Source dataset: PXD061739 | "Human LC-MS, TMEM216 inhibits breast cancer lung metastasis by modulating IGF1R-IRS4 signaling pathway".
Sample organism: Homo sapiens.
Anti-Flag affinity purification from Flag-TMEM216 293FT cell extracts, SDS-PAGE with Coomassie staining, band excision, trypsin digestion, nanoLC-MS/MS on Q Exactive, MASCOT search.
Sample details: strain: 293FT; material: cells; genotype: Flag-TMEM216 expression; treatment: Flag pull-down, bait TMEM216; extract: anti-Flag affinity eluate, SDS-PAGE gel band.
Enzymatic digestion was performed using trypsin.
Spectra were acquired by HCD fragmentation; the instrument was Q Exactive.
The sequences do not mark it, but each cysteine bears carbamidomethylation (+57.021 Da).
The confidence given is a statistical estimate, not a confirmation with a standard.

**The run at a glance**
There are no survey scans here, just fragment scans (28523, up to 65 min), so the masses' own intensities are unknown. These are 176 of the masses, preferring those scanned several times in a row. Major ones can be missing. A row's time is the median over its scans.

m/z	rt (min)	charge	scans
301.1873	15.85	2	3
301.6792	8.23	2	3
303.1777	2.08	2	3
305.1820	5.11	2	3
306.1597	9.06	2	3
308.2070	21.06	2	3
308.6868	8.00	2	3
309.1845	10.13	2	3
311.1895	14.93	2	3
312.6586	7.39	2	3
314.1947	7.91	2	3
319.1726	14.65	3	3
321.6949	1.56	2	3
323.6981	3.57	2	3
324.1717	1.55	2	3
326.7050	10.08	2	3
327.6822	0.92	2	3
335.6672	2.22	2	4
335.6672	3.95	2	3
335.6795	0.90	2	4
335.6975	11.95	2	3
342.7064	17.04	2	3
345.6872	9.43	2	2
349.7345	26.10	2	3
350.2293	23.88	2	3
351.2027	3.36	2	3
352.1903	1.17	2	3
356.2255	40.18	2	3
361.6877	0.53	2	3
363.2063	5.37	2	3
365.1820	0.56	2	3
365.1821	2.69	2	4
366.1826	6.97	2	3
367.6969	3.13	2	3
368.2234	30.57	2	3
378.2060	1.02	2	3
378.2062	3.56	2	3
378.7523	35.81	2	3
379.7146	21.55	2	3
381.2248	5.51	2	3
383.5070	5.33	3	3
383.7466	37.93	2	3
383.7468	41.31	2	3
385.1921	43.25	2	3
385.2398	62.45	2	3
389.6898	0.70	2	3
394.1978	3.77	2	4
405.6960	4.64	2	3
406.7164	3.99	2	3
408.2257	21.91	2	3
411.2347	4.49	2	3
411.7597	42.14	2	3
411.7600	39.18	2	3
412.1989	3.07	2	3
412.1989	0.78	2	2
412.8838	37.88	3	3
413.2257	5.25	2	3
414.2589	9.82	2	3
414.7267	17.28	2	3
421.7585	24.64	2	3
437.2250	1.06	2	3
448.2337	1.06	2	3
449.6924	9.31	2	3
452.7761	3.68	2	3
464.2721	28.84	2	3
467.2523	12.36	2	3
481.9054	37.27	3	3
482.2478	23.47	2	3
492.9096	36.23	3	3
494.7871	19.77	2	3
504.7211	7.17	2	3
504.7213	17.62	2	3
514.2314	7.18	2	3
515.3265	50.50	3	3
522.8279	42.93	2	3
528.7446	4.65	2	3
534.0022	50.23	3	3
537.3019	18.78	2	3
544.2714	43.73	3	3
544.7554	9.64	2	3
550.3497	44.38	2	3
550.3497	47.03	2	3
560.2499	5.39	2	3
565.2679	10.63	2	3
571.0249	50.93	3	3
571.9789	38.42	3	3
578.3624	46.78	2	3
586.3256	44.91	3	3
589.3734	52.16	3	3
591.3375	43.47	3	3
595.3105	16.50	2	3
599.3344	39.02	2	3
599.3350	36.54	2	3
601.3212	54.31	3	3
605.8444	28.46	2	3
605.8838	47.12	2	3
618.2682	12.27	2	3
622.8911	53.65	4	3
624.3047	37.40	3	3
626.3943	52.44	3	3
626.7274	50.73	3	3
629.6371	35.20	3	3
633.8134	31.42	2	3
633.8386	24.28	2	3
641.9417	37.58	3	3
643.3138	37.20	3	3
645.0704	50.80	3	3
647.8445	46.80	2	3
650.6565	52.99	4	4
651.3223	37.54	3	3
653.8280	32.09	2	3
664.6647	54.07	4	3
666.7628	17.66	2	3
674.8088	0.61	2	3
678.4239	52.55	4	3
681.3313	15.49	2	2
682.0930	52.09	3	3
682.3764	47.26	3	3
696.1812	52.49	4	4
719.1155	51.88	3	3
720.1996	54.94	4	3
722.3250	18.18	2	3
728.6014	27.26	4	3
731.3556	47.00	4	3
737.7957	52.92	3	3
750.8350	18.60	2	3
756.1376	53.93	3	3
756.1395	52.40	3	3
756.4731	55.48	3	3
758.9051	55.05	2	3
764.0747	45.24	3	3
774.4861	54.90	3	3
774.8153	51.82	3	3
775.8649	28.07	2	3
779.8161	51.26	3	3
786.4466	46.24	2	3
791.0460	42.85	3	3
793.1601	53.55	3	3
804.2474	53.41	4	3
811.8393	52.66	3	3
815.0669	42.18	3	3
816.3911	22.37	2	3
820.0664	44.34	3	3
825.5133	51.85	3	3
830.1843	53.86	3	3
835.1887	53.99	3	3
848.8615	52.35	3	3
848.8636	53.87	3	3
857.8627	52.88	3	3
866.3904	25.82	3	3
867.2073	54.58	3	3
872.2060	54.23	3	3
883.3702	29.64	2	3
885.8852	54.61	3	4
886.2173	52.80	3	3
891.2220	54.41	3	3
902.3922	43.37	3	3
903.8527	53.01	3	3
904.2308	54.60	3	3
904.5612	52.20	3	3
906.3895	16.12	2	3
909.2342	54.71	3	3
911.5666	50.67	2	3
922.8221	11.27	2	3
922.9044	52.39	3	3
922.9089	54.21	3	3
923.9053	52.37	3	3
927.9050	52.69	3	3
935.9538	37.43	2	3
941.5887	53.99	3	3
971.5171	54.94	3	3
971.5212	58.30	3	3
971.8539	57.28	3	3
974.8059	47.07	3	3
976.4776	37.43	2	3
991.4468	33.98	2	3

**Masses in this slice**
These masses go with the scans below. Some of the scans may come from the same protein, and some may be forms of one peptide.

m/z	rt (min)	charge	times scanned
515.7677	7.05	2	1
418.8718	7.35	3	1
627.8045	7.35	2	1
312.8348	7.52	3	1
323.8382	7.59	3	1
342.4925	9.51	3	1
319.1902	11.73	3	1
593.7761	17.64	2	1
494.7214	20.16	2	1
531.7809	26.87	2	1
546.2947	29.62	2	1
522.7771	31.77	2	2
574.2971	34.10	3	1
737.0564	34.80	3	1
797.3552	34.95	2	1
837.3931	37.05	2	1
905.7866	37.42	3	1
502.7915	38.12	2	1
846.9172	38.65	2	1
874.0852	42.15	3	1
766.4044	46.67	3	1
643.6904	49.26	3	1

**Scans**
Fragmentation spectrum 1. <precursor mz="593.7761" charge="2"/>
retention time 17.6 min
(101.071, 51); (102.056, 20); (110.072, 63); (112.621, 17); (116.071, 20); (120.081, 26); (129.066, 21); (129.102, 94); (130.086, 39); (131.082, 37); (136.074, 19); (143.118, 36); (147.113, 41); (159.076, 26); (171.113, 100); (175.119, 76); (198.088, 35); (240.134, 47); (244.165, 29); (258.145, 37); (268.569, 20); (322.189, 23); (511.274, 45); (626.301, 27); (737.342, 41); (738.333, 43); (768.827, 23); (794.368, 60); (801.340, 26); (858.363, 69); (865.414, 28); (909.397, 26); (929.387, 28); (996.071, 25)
Call: LGSAGGTDFSM(ox)K, probability 80%; alternatively other, probability 20%
From: Protein unc-45 homolog A (UNC45A, Q9H3U1), if the peptide is right
Marked peaks: 147.113 y(1) +K; 801.340 y(7); 858.363 y(8) +G; 929.387 y(9) +A; 171.113 b(2) +LG; 258.145 b(3) +S; 129.102 y(1)-H2O; 130.086 y(1)-NH3; 737.342 y(7)-CH4SO; 794.368 y(8)-CH4SO; 240.134 b(3)-H2O; 143.118 a(2); 120.081 imm(F)

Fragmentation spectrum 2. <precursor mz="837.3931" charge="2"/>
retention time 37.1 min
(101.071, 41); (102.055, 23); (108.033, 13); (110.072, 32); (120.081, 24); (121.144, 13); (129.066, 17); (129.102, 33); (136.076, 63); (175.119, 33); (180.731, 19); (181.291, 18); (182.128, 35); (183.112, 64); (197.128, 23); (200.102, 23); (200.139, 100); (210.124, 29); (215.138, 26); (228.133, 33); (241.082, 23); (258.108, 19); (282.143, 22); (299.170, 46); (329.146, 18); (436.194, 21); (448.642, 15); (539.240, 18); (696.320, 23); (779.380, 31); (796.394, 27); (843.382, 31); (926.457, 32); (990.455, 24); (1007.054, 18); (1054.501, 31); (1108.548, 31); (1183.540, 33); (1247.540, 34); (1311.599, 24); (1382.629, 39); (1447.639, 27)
Call: QVAQEQFFLM(ox)CTR, probability 99%
From: Ubiquitin carboxyl-terminal hydrolase 9X (USP9X, Q93008)
Marked peaks: 175.119 y(1) +R; 436.194 y(3) +CT; 696.320 y(5) +LM(ox); 843.382 y(6) +F; 990.455 y(7) +F; 1247.540 y(9) +EQ; 228.133 b(2) +QV; 299.170 b(3) +A; 779.380 y(6)-CH4SO; 926.457 y(7)-CH4SO; 210.124 b(2)-H2O; 282.143 b(3)-NH3; 539.240 b(5)-NH3; 101.071 a(1); 200.139 a(2); 329.146 internal AQE; 102.055 imm(E); 120.081 imm(F)

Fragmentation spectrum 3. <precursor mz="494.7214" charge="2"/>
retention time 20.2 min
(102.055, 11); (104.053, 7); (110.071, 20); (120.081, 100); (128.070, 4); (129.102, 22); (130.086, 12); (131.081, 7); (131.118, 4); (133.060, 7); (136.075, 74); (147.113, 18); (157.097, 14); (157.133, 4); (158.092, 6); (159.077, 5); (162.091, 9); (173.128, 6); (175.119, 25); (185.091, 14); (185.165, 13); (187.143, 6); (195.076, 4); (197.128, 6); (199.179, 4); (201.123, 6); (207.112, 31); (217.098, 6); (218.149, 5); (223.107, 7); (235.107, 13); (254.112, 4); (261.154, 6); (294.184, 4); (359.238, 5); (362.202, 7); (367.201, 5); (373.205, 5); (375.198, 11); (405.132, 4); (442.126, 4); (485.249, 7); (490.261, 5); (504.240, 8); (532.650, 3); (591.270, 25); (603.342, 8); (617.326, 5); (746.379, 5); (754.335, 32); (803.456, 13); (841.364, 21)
Call: FSYSEAER, probability 99%
From: Long-chain fatty acid transport protein 3 (SLC27A3, Q5K4L6)
Marked peaks: 175.119 y(1) +R; 375.198 y(3) +AE; 504.240 y(4) +E; 591.270 y(5) +S; 754.335 y(6) +Y; 841.364 y(7) +S; 235.107 b(2) +FS; 158.092 y(1)-NH3; 217.098 b(2)-H2O; 207.112 a(2); 102.055 imm(E); 120.081 imm(F); 136.075 imm(Y)
Likely also present: SPSLLQSGAK, 2+, precursor 494.28. Ions: 147.113 y(1); 185.091 b(2); 218.149 y(2); 362.202 y(4); 490.261 y(5); 603.342 y(6); 803.456 y(8)

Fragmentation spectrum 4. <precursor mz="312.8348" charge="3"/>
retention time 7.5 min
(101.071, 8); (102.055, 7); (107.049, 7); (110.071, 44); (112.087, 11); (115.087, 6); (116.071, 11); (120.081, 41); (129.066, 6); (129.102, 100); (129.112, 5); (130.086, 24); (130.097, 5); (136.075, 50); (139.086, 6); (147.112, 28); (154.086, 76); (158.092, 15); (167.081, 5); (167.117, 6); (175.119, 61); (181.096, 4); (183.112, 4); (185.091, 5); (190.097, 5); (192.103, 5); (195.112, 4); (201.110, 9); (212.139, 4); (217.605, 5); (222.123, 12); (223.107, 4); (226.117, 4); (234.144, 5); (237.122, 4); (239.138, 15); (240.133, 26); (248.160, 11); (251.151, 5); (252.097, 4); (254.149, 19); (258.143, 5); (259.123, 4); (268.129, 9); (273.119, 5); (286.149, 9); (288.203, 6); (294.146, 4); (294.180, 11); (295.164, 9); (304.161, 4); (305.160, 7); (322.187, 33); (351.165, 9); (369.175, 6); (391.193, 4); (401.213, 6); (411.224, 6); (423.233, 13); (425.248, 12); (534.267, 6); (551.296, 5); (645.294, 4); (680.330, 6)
Call: QKEQTFR, probability 99%
From: 2-hydroxyacyl-CoA lyase 2 (ILVBL, A1L0T0)
Marked peaks: 175.119 y(1) +R; 322.187 y(2) +F; 423.233 y(3) +T; 551.296 y(4) +Q; 680.330 y(5) +E; 158.092 y(1)-NH3; 305.160 y(2)-NH3; 534.267 y(4)-NH3; 240.133 b(2)-NH3; 120.081 b(2)-H2O++; 369.175 b(3)-NH3; 185.091 b(3)-NH3++; 101.071 a(1); 102.055 imm(E); 112.087 imm(R-NH3); 129.112 imm(R)

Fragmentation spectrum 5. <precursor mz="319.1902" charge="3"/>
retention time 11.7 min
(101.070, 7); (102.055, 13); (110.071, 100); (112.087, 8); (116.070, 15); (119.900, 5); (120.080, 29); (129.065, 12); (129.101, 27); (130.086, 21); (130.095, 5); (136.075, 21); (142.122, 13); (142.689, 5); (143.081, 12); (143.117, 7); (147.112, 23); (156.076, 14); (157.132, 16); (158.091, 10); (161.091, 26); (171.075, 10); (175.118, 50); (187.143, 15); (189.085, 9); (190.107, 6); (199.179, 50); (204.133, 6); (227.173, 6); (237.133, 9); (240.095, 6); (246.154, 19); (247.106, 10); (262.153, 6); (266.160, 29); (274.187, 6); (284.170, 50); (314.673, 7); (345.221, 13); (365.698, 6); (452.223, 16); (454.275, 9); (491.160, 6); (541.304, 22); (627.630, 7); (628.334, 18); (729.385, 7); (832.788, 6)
Call: LLTSSAVHK, probability 99%
From: Ubiquitin carboxyl-terminal hydrolase 24 (USP24, Q9UPU5)
Marked peaks: 147.112 y(1) +K; 284.170 y(2) +H; 454.275 y(4) +AV; 541.304 y(5) +S; 628.334 y(6) +S; 314.673 y(6)++; 729.385 y(7) +T; 227.173 b(2) +LL; 129.101 y(1)-H2O; 130.086 y(1)-NH3; 266.160 y(2)-H2O; 262.153 y(5)-H2O++; 199.179 a(2); 161.091 internal TS-CO; 171.075 internal TS-H2O; 189.085 internal TS; 237.133 internal VH; 110.071 imm(H)

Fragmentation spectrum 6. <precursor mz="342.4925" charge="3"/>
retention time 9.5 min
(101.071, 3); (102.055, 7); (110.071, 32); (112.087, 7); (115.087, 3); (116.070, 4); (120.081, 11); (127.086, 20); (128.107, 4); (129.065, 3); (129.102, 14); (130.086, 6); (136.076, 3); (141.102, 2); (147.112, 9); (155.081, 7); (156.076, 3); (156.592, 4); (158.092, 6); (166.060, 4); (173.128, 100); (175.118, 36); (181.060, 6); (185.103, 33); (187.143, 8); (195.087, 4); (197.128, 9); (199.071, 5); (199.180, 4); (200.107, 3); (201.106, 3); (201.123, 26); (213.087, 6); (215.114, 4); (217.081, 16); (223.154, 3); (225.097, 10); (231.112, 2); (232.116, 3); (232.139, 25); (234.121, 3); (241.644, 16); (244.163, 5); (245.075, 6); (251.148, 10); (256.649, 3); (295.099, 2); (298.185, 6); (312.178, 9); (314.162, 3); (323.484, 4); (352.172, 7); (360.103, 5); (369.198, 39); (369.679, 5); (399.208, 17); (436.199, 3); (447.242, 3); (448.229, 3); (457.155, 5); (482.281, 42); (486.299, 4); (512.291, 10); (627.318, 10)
Call: GPDEDLSHR, probability 99%
From: Putative divalent cation/proton antiporter TMEM165 (TMEM165, Q9HC07)
Marked peaks: 175.118 y(1) +R; 312.178 y(2) +H; 156.592 y(2)++; 399.208 y(3) +S; 200.107 y(3)++; 512.291 y(4) +L; 256.649 y(4)++; 627.318 y(5) +D; 314.162 y(5)++; 436.199 y(7)++ +DE; 323.484 y(8)+++ +P; 155.081 b(2) +GP; 158.092 y(1)-NH3; 369.679 y(6)-H2O++; 127.086 a(2); 360.103 internal DED; 457.155 internal PDED; 102.055 imm(E); 110.071 imm(H); 112.087 imm(R-NH3)

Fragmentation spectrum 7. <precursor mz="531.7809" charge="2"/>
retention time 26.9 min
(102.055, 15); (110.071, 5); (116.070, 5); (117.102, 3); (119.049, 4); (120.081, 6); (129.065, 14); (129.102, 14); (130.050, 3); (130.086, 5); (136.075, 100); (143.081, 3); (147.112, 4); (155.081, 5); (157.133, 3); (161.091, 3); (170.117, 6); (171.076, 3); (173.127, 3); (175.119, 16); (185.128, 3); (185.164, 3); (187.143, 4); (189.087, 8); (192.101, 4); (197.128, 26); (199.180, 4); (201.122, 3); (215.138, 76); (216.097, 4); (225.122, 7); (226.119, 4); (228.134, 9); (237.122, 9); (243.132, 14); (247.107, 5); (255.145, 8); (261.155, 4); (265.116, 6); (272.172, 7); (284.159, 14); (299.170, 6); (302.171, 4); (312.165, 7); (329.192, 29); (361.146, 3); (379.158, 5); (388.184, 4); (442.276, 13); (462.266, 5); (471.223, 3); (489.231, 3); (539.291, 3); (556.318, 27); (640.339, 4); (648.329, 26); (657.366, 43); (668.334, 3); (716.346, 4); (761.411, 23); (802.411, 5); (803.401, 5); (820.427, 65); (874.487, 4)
Call: EIYTNLGPR, probability 99%
From: Ubiquitin carboxyl-terminal hydrolase 9X (USP9X, Q93008) (or a close relative)
Marked peaks: 175.119 y(1) +R; 272.172 y(2) +P; 329.192 y(3) +G; 442.276 y(4) +L; 556.318 y(5) +N; 657.366 y(6) +T; 820.427 y(7) +Y; 243.132 b(2) +EI; 255.145 y(2)-NH3; 312.165 y(3)-NH3; 539.291 y(5)-NH3; 640.339 y(6)-NH3; 802.411 y(7)-H2O; 803.401 y(7)-NH3; 225.122 b(2)-H2O; 388.184 b(3)-H2O; 489.231 b(4)-H2O; 102.055 a(1); 215.138 a(2); 155.081 internal GP; 216.097 internal TN; 228.134 internal NL; 237.122 internal YT-CO; 247.107 internal YT-H2O; 265.116 internal YT; 379.158 internal YTN; 136.075 imm(Y)
Likely also present: STIIGESISR, 2+, precursor 531.79. Ions: 189.087 b(2); 302.171 b(3); 462.266 y(4); 648.329 y(6); 761.411 y(7)

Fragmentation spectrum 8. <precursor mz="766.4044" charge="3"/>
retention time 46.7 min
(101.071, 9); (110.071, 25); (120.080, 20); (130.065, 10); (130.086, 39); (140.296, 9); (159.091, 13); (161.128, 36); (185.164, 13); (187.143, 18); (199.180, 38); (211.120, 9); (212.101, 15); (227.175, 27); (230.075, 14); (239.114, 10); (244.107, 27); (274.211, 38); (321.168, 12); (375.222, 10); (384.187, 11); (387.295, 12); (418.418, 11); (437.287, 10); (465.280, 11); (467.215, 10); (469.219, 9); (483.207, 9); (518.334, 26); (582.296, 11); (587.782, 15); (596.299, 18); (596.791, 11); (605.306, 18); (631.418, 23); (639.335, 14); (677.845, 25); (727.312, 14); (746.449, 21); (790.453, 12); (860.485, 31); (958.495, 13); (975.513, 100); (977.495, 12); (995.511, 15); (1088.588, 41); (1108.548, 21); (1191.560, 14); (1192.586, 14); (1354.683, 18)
Call: (pyro)-QLEETKALQGQISSQQVAVEK, probability 60%; alternatively other, probability 40%
From: Dystonin (DST, Q03001), if the peptide is right
Marked peaks: 375.222 y(3) +VEK; 975.513 y(9); 1088.588 y(10) +I; 483.207 b(4); 605.306 b(11)++; 130.086 y(1)-NH3; 1192.586 b(11)-NH3; 596.299 b(11)-H2O++; 596.791 b(11)-NH3++; 101.071 imm(Q)

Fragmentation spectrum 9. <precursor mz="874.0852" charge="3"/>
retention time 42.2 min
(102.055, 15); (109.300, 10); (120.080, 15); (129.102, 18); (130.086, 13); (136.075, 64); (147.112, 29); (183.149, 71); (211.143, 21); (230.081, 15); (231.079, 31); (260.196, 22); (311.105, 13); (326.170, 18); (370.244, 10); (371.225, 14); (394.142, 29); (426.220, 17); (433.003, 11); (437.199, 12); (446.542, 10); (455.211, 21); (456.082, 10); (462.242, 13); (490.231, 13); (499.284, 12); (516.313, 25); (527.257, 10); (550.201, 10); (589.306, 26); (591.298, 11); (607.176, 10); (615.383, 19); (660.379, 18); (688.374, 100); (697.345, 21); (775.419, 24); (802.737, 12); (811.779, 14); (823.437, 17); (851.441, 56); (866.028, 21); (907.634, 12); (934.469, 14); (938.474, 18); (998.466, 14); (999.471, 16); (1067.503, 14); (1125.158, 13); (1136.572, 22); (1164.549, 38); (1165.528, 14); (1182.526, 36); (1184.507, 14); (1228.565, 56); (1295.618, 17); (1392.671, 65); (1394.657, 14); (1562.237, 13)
Call: RGFEVVYM(ox)TEPIDEYCVQQLK, probability 99%
From: Heat shock protein HSP 90-beta (HSP90AB1, P08238)
Marked peaks: 147.112 y(1) +K; 260.196 y(2) +L; 516.313 y(4) +QQ; 615.383 y(5) +V; 775.419 y(6) +C; 938.474 y(7) +Y; 1067.503 y(8) +E; 1182.526 y(9) +D; 1295.618 y(10) +I; 1392.671 y(11) +P; 589.306 b(5); 688.374 b(6) +V; 851.441 b(7) +Y; 426.220 b(7)++; 998.466 b(8) +M(ox); 1228.565 b(10) +TE; 129.102 y(1)-H2O; 130.086 y(1)-NH3; 370.244 y(3)-H2O; 371.225 y(3)-NH3; 499.284 y(4)-NH3; 1164.549 y(9)-H2O; 1165.528 y(9)-NH3; 934.469 b(8)-CH4SO; 660.379 a(6); 823.437 a(7); 183.149 internal PI-CO; 211.143 internal PI; 311.105 internal YM(ox); 326.170 internal PID; 455.211 internal EPID; 102.055 imm(E); 120.080 imm(F); 136.075 imm(Y); 999.471 b(8) M+1

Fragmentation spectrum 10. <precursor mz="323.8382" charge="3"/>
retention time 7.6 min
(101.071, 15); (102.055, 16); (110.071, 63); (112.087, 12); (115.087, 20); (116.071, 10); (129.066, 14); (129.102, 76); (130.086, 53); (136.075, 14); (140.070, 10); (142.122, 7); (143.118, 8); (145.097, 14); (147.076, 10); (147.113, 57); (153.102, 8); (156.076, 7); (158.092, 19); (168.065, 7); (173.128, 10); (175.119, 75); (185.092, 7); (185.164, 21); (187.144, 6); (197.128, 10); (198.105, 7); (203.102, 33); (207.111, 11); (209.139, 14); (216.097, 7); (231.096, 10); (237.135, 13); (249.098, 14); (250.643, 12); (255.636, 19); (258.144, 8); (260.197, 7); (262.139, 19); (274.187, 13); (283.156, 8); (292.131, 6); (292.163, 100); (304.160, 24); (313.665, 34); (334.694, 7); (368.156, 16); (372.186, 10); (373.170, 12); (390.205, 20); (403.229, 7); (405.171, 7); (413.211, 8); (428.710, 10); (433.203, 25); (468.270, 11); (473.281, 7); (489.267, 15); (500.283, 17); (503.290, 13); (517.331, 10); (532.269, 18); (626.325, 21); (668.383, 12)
Call: LTEHVQDK, probability 99%
From: Glycerol-3-phosphate acyltransferase 4 (GPAT4, Q86UL3)
Marked peaks: 147.113 y(1) +K; 262.139 y(2) +D; 489.267 y(4) +VQ; 626.325 y(5) +H; 313.665 y(5)++; 428.710 y(7)++ +TE; 129.102 y(1)-H2O; 130.086 y(1)-NH3; 372.186 y(3)-H2O; 373.170 y(3)-NH3; 197.128 b(2)-H2O; 187.144 a(2); 368.156 internal TEH; 101.071 imm(Q); 102.055 imm(E); 110.071 imm(H)

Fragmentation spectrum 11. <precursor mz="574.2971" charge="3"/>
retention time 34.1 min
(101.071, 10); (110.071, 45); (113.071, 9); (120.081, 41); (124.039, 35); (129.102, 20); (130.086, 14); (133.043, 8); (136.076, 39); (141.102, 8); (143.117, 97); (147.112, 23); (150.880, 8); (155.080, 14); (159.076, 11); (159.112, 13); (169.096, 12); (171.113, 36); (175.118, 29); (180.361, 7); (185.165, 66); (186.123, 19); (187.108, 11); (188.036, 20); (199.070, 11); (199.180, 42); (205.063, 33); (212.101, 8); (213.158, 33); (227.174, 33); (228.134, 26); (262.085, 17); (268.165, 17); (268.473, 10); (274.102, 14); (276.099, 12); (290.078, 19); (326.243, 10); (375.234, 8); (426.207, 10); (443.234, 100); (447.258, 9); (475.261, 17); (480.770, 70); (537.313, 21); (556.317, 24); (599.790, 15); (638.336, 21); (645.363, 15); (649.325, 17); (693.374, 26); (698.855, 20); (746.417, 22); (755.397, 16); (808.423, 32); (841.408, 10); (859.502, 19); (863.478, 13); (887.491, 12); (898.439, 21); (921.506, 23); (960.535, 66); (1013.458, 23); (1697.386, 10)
Call: AVGM(ox)ASDIPGLHLPGGGR, probability 99%
From: Golgi-specific brefeldin A-resistance guanine nucleotide exchange factor 1 (GBF1, Q92538)
Marked peaks: 175.118 y(1) +R; 443.234 y(5); 556.317 y(6) +L; 693.374 y(7) +H; 863.478 y(9) +GL; 960.535 y(10) +P; 480.770 y(10)++; 537.313 y(11)++ +I; 638.336 y(13)++ +SD; 171.113 b(2) +AV; 228.134 b(3) +G; 426.207 y(5)-NH3; 143.117 a(2); 212.101 internal PGG; 268.165 internal IPG; 274.102 internal ASD; 276.099 internal GM(ox)A; 110.071 imm(H)

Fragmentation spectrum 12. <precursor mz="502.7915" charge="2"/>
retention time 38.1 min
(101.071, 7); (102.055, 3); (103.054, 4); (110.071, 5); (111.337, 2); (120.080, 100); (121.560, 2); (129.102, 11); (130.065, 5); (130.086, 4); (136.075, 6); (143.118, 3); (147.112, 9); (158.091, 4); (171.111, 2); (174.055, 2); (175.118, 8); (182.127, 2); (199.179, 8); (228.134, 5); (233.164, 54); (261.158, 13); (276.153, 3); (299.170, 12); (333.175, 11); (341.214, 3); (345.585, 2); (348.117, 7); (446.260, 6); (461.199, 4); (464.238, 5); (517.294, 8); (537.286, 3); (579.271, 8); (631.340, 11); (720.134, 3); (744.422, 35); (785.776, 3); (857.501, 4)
Call: FILNALGEK, probability 99%
From: Valine--tRNA ligase, mitochondrial (VARS2, Q5ST30)
Marked peaks: 147.112 y(1) +K; 276.153 y(2) +E; 333.175 y(3) +G; 446.260 y(4) +L; 517.294 y(5) +A; 631.340 y(6) +N; 744.422 y(7) +L; 857.501 y(8) +I; 261.158 b(2) +FI; 129.102 y(1)-H2O; 130.086 y(1)-NH3; 233.164 a(2); 143.118 internal LG-CO; 171.111 internal LG; 228.134 internal LN; 299.170 internal LNA; 341.214 internal ILN; 102.055 imm(E); 120.080 imm(F)

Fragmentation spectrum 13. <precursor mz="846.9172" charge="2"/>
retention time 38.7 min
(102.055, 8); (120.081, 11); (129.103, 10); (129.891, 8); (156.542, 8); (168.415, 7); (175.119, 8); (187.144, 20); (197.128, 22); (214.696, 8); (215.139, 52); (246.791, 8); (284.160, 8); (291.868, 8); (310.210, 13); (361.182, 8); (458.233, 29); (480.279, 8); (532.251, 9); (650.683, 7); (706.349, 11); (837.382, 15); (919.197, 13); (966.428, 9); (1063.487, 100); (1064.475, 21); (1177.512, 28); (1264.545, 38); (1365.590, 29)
Call: LTITSNPEMTFPGER, probability 99%
From: Protein unc-45 homolog A (UNC45A, Q9H3U1)
Marked peaks: 175.119 y(1) +R; 361.182 y(3) +GE; 458.233 y(4) +P; 706.349 y(6) +TF; 837.382 y(7) +M; 966.428 y(8) +E; 1063.487 y(9) +P; 532.251 y(9)++; 1177.512 y(10) +N; 1264.545 y(11) +S; 1365.590 y(12) +T; 215.139 b(2) +LT; 197.128 b(2)-H2O; 310.210 b(3)-H2O; 187.144 a(2); 102.055 imm(E); 120.081 imm(F)

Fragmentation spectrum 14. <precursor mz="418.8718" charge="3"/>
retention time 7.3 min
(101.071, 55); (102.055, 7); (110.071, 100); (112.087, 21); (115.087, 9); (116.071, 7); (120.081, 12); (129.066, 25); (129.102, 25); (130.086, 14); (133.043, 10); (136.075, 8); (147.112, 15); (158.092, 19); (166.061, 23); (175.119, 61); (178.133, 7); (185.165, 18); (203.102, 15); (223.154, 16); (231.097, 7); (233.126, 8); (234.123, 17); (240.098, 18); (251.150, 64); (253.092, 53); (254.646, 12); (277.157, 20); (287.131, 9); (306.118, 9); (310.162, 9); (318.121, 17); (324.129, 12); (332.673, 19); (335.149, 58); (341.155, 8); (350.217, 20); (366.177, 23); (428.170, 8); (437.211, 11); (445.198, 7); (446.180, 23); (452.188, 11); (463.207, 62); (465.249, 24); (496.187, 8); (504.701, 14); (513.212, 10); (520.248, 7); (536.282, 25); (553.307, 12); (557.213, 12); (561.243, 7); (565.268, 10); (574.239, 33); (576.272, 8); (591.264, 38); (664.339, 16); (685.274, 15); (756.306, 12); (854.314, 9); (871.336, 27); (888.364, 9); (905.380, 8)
Call: VLHDAQQQCR, probability 99%
From: 2-hydroxyacyl-CoA lyase 2 (ILVBL, A1L0T0)
Marked peaks: 175.119 y(1) +R; 335.149 y(2) +C; 463.207 y(3) +Q; 591.264 y(4) +Q; 905.380 y(7) +DAQ; 350.217 b(3) +VLH; 465.249 b(4) +D; 233.126 b(4)++; 536.282 b(5) +A; 664.339 b(6) +Q; 332.673 b(6)++; 158.092 y(1)-NH3; 318.121 y(2)-NH3; 445.198 y(3)-H2O; 446.180 y(3)-NH3; 574.239 y(4)-NH3; 888.364 y(7)-NH3; 513.212 y(8)-NH3++; 185.165 a(2); 223.154 internal LH-CO; 251.150 internal LH; 253.092 internal HD; 324.129 internal HDA; 366.177 internal LHD; 437.211 internal LHDA; 452.188 internal HDAQ; 101.071 imm(Q); 110.071 imm(H); 112.087 imm(R-NH3); 133.043 imm(C(cam))

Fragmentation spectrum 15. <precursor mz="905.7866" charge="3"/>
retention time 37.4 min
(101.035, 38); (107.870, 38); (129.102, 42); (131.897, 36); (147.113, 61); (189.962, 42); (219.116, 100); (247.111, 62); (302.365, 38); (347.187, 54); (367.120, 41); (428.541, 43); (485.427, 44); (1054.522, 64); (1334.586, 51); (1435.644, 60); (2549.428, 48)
Call: M(ox)VPKPEEINLLTGESDTQQIEAEK, probability 90%
From: Lipid scramblase CLPTM1L (CLPTM1L, Q96KA5)
Marked peaks: 147.113 y(1) +K; 347.187 y(3) +AE; 1334.586 y(12); 1435.644 y(13) +T; 247.111 b(2) +M(ox)V; 1054.522 b(9); 129.102 y(1)-H2O; 219.116 a(2)

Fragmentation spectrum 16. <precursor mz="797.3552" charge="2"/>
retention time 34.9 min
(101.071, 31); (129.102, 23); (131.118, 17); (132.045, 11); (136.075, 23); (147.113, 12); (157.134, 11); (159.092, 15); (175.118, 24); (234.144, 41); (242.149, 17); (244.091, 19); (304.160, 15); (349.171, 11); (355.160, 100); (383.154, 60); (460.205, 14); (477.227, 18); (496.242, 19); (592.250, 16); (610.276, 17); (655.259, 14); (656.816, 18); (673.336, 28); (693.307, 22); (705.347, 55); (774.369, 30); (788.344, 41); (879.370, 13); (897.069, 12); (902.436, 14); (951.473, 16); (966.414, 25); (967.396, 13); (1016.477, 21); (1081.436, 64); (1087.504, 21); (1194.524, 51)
Call: none found

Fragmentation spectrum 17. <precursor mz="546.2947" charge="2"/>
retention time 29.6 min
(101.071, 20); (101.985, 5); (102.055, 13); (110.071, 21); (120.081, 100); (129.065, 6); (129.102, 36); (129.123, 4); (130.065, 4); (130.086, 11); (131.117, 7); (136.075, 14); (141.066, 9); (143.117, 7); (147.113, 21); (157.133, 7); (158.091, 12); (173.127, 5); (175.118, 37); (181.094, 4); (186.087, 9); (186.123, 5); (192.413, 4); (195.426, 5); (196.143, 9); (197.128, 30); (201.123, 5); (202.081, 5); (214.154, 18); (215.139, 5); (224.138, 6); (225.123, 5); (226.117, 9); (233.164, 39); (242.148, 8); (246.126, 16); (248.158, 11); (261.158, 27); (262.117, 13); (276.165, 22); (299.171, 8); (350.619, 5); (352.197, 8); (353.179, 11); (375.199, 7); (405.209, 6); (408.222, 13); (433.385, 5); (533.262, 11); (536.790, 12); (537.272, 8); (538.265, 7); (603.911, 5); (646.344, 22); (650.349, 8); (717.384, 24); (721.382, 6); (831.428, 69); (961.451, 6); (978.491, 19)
Call: IFNALQETR, probability 99%
From: Sorting nexin-25 (SNX25, Q9H3E2)
Marked peaks: 175.118 y(1) +R; 276.165 y(2) +T; 405.209 y(3) +E; 533.262 y(4) +Q; 646.344 y(5) +L; 717.384 y(6) +A; 831.428 y(7) +N; 978.491 y(8) +F; 261.158 b(2) +IF; 375.199 b(3) +N; 158.091 y(1)-NH3; 961.451 y(8)-NH3; 233.164 a(2); 186.087 internal NA; 214.154 internal LQ-CO; 242.148 internal LQ; 262.117 internal FN; 299.171 internal NAL; 101.071 imm(Q); 102.055 imm(E); 120.081 imm(F)

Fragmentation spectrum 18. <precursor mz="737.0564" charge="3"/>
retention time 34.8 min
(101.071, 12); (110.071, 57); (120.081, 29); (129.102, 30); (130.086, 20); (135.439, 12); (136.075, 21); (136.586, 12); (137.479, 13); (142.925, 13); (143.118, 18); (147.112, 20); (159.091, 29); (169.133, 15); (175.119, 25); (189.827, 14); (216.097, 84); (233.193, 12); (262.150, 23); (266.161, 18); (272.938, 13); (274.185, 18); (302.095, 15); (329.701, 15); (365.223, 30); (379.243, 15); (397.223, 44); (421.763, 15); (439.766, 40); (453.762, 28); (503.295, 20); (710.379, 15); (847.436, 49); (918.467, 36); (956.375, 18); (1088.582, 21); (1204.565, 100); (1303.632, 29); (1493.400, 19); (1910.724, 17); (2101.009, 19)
Call: HKIPVM(ox)ALVGNDAGWTQISR, probability 99%
From: 2-hydroxyacyl-CoA lyase 2 (ILVBL, A1L0T0)
Marked peaks: 175.119 y(1) +R; 262.150 y(2) +S; 503.295 y(4) +QI; 847.436 y(7) +GWT; 918.467 y(8) +A; 1204.565 y(11) +GND; 1303.632 y(12) +V; 266.161 b(2) +HK; 379.243 b(3) +I; 397.223 b(7)++; 453.762 b(8)++ +L; 710.379 b(14)++; 101.071 imm(Q); 110.071 imm(H); 159.091 imm(W)

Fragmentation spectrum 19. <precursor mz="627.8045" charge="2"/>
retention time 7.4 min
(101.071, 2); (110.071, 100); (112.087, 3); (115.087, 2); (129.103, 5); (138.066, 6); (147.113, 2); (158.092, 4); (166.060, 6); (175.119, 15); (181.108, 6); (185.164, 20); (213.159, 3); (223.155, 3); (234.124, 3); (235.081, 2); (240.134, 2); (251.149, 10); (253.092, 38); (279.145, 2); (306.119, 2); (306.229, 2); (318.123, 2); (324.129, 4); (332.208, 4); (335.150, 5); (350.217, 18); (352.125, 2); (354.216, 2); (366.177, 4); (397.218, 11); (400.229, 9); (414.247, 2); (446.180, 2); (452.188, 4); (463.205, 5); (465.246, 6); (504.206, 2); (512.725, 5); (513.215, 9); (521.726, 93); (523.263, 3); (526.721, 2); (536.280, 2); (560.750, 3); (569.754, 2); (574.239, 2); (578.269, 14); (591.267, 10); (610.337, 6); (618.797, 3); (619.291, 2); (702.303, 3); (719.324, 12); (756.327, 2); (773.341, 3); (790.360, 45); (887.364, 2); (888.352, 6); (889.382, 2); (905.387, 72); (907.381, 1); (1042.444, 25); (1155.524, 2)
Same neutral mass as scan 14, in a different charge state and at about the same time. The peaks in common include that scan's b(3), b(4), b(5), y(1), y(2), y(3), y(4) and y(7).
Call: VLHDAQQQCR, probability 99%
From: 2-hydroxyacyl-CoA lyase 2 (ILVBL, A1L0T0)
Marked peaks: 175.119 y(1) +R; 335.150 y(2) +C; 463.205 y(3) +Q; 591.267 y(4) +Q; 719.324 y(5) +Q; 790.360 y(6) +A; 905.387 y(7) +D; 1042.444 y(8) +H; 521.726 y(8)++; 1155.524 y(9) +L; 578.269 y(9)++; 213.159 b(2) +VL; 350.217 b(3) +H; 465.246 b(4) +D; 536.280 b(5) +A; 158.092 y(1)-NH3; 318.123 y(2)-NH3; 446.180 y(3)-NH3; 574.239 y(4)-NH3; 702.303 y(5)-NH3; 773.341 y(6)-NH3; 888.352 y(7)-NH3; 512.725 y(8)-H2O++; 513.215 y(8)-NH3++; 569.754 y(9)-NH3++; 332.208 b(3)-H2O; 185.164 a(2); 618.797 p-H2O++; 619.291 p-NH3++; 223.155 internal LH-CO; 251.149 internal LH; 253.092 internal HD; 324.129 internal HDA; 366.177 internal LHD; 452.188 internal HDAQ; 101.071 imm(Q); 110.071 imm(H); 112.087 imm(R-NH3)

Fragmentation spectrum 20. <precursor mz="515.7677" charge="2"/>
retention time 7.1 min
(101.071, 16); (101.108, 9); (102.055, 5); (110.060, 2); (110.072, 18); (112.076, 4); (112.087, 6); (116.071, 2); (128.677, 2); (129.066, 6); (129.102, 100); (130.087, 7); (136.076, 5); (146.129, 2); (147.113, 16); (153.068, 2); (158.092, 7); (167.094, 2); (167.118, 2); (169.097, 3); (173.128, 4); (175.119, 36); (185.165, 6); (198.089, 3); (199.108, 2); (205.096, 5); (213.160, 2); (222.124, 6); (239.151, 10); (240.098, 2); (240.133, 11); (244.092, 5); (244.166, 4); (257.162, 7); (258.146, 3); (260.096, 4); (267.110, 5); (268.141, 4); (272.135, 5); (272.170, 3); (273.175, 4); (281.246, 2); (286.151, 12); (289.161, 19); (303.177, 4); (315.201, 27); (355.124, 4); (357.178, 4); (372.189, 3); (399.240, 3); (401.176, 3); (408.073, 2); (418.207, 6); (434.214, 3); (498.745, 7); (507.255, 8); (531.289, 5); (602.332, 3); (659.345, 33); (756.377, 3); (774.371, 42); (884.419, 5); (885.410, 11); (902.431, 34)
Call: KQDGAIENR, probability 99%
From: Plasma membrane calcium-transporting ATPase 1 (ATP2B1, P20020)
Marked peaks: 175.119 y(1) +R; 289.161 y(2) +N; 418.207 y(3) +E; 531.289 y(4) +I; 602.332 y(5) +A; 659.345 y(6) +G; 774.371 y(7) +D; 902.431 y(8) +Q; 257.162 b(2) +KQ; 372.189 b(3) +D; 158.092 y(1)-NH3; 272.135 y(2)-NH3; 401.176 y(3)-NH3; 756.377 y(7)-H2O; 884.419 y(8)-H2O; 885.410 y(8)-NH3; 239.151 b(2)-H2O; 240.133 b(2)-NH3; 101.108 a(1); 507.255 p-NH3++; 129.066 internal GA; 244.092 internal QD; 357.178 internal IEN; 101.071 imm(Q); 102.055 imm(E); 112.087 imm(R-NH3)

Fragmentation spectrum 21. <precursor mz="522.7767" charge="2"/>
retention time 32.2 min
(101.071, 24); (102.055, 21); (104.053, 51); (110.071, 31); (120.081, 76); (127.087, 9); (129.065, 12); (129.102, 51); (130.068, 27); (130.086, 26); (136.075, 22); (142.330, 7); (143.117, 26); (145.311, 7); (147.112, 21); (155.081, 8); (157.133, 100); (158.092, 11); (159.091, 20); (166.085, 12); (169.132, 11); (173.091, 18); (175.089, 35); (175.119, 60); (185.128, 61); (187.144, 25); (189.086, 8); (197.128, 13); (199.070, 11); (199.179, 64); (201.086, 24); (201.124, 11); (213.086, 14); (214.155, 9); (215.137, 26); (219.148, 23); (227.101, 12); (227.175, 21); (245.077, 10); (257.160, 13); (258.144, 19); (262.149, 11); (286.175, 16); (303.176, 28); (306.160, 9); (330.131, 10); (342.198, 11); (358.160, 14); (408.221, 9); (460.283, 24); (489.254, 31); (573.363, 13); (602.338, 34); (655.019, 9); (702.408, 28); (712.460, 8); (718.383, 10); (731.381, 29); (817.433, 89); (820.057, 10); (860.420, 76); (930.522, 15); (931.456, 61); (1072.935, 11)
Call: LAEELWQR, probability 99%
From: Valine--tRNA ligase, mitochondrial (VARS2, Q5ST30)
Marked peaks: 175.119 y(1) +R; 303.176 y(2) +Q; 489.254 y(3) +W; 602.338 y(4) +L; 731.381 y(5) +E; 860.420 y(6) +E; 931.456 y(7) +A; 185.128 b(2) +LA; 158.092 y(1)-NH3; 157.133 a(2); 286.175 a(3); 101.071 imm(Q); 102.055 imm(E); 159.091 imm(W)

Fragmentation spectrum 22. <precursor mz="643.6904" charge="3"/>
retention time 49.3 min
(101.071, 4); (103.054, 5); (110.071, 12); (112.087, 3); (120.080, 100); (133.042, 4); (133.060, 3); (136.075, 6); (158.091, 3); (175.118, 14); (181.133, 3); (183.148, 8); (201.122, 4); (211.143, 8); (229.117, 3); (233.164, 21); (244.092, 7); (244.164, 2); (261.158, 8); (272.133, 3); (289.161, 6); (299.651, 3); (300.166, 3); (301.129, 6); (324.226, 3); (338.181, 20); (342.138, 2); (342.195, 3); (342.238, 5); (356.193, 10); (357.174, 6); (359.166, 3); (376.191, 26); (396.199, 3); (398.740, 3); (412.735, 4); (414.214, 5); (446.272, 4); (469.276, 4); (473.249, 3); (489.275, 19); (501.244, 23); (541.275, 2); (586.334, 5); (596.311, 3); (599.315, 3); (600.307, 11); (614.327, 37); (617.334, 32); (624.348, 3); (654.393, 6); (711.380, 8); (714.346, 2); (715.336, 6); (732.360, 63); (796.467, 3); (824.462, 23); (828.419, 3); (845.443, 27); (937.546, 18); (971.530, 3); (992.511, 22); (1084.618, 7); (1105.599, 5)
Call: TVHYLPILFIDQLSNR, probability 99%
From: Lipid scramblase CLPTM1L (CLPTM1L, Q96KA5)
Marked peaks: 175.118 y(1) +R; 289.161 y(2) +N; 376.191 y(3) +S; 489.275 y(4) +L; 617.334 y(5) +Q; 732.360 y(6) +D; 845.443 y(7) +I; 992.511 y(8) +F; 1105.599 y(9) +L; 201.122 b(2) +TV; 338.181 b(3) +H; 501.244 b(4) +Y; 614.327 b(5) +L; 711.380 b(6) +P; 356.193 b(6)++; 824.462 b(7) +I; 412.735 b(7)++; 937.546 b(8) +L; 469.276 b(8)++; 1084.618 b(9) +F; 158.091 y(1)-NH3; 272.133 y(2)-NH3; 359.166 y(3)-NH3; 600.307 y(5)-NH3; 300.166 y(5)-H2O++; 714.346 y(6)-H2O; 715.336 y(6)-NH3; 828.419 y(7)-NH3; 596.311 b(5)-H2O; 473.249 a(4); 586.334 a(5); 796.467 a(7); 183.148 internal LP-CO; 211.143 internal LP; 229.117 internal ID; 233.164 internal LF-CO; 244.092 internal DQ; 261.158 internal LF; 301.129 internal HY; 324.226 internal LPI; 357.174 internal IDQ; 414.214 internal HYL; 101.071 imm(Q); 110.071 imm(H); 112.087 imm(R-NH3); 120.080 imm(F); 136.075 imm(Y)

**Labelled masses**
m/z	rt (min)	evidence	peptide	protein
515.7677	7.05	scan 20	KQDGAIENR	ATP2B1
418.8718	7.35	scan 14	VLHDAQQQCR	ILVBL
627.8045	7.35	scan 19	VLHDAQQQCR	ILVBL
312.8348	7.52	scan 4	QKEQTFR	ILVBL
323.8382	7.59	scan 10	LTEHVQDK	GPAT4
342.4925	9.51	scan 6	GPDEDLSHR	TMEM165
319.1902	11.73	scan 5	LLTSSAVHK	USP24
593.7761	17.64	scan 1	LGSAGGTDFSM(ox)K (uncertain)	UNC45A, if the peptide is right
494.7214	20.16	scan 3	FSYSEAER	SLC27A3
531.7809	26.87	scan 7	EIYTNLGPR	USP9X (or a close relative)
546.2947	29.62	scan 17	IFNALQETR	SNX25
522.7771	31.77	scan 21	LAEELWQR	VARS2
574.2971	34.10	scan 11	AVGM(ox)ASDIPGLHLPGGGR	GBF1
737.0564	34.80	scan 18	HKIPVM(ox)ALVGNDAGWTQISR	ILVBL
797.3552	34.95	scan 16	unknown	-
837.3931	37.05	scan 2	QVAQEQFFLM(ox)CTR	USP9X
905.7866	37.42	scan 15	M(ox)VPKPEEINLLTGESDTQQIEAEK	CLPTM1L
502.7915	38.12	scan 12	FILNALGEK	VARS2
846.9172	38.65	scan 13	LTITSNPEMTFPGER	UNC45A
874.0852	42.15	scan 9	RGFEVVYM(ox)TEPIDEYCVQQLK	HSP90AB1
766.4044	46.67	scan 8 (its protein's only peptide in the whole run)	(pyro)-QLEETKALQGQISSQQVAVEK (uncertain)	DST, if the peptide is right (rests on one peptide)
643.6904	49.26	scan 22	TVHYLPILFIDQLSNR	CLPTM1L

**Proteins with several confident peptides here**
- Scans 2 and 7: 2 peptides of Ubiquitin carboxyl-terminal hydrolase 9X (USP9X, Q93008). These scans cover residues 795-803 and 1330-1342 of its 2554 residues. 1 of the peptides could also come from a close relative.
- Scans 4, 14, 18 and 19: 3 peptides of 2-hydroxyacyl-CoA lyase 2 (ILVBL, A1L0T0). These scans cover residues 428-434, 537-556 and 600-609 of its 632 residues.
- Scans 12 and 21: 2 peptides of Valine--tRNA ligase, mitochondrial (VARS2, Q5ST30). These scans cover residues 755-763 and 860-867 of its 1063 residues.
- Scans 15 and 22: 2 peptides of Lipid scramblase CLPTM1L (CLPTM1L, Q96KA5). These scans cover residues 134-157 and 206-221 of its 538 residues.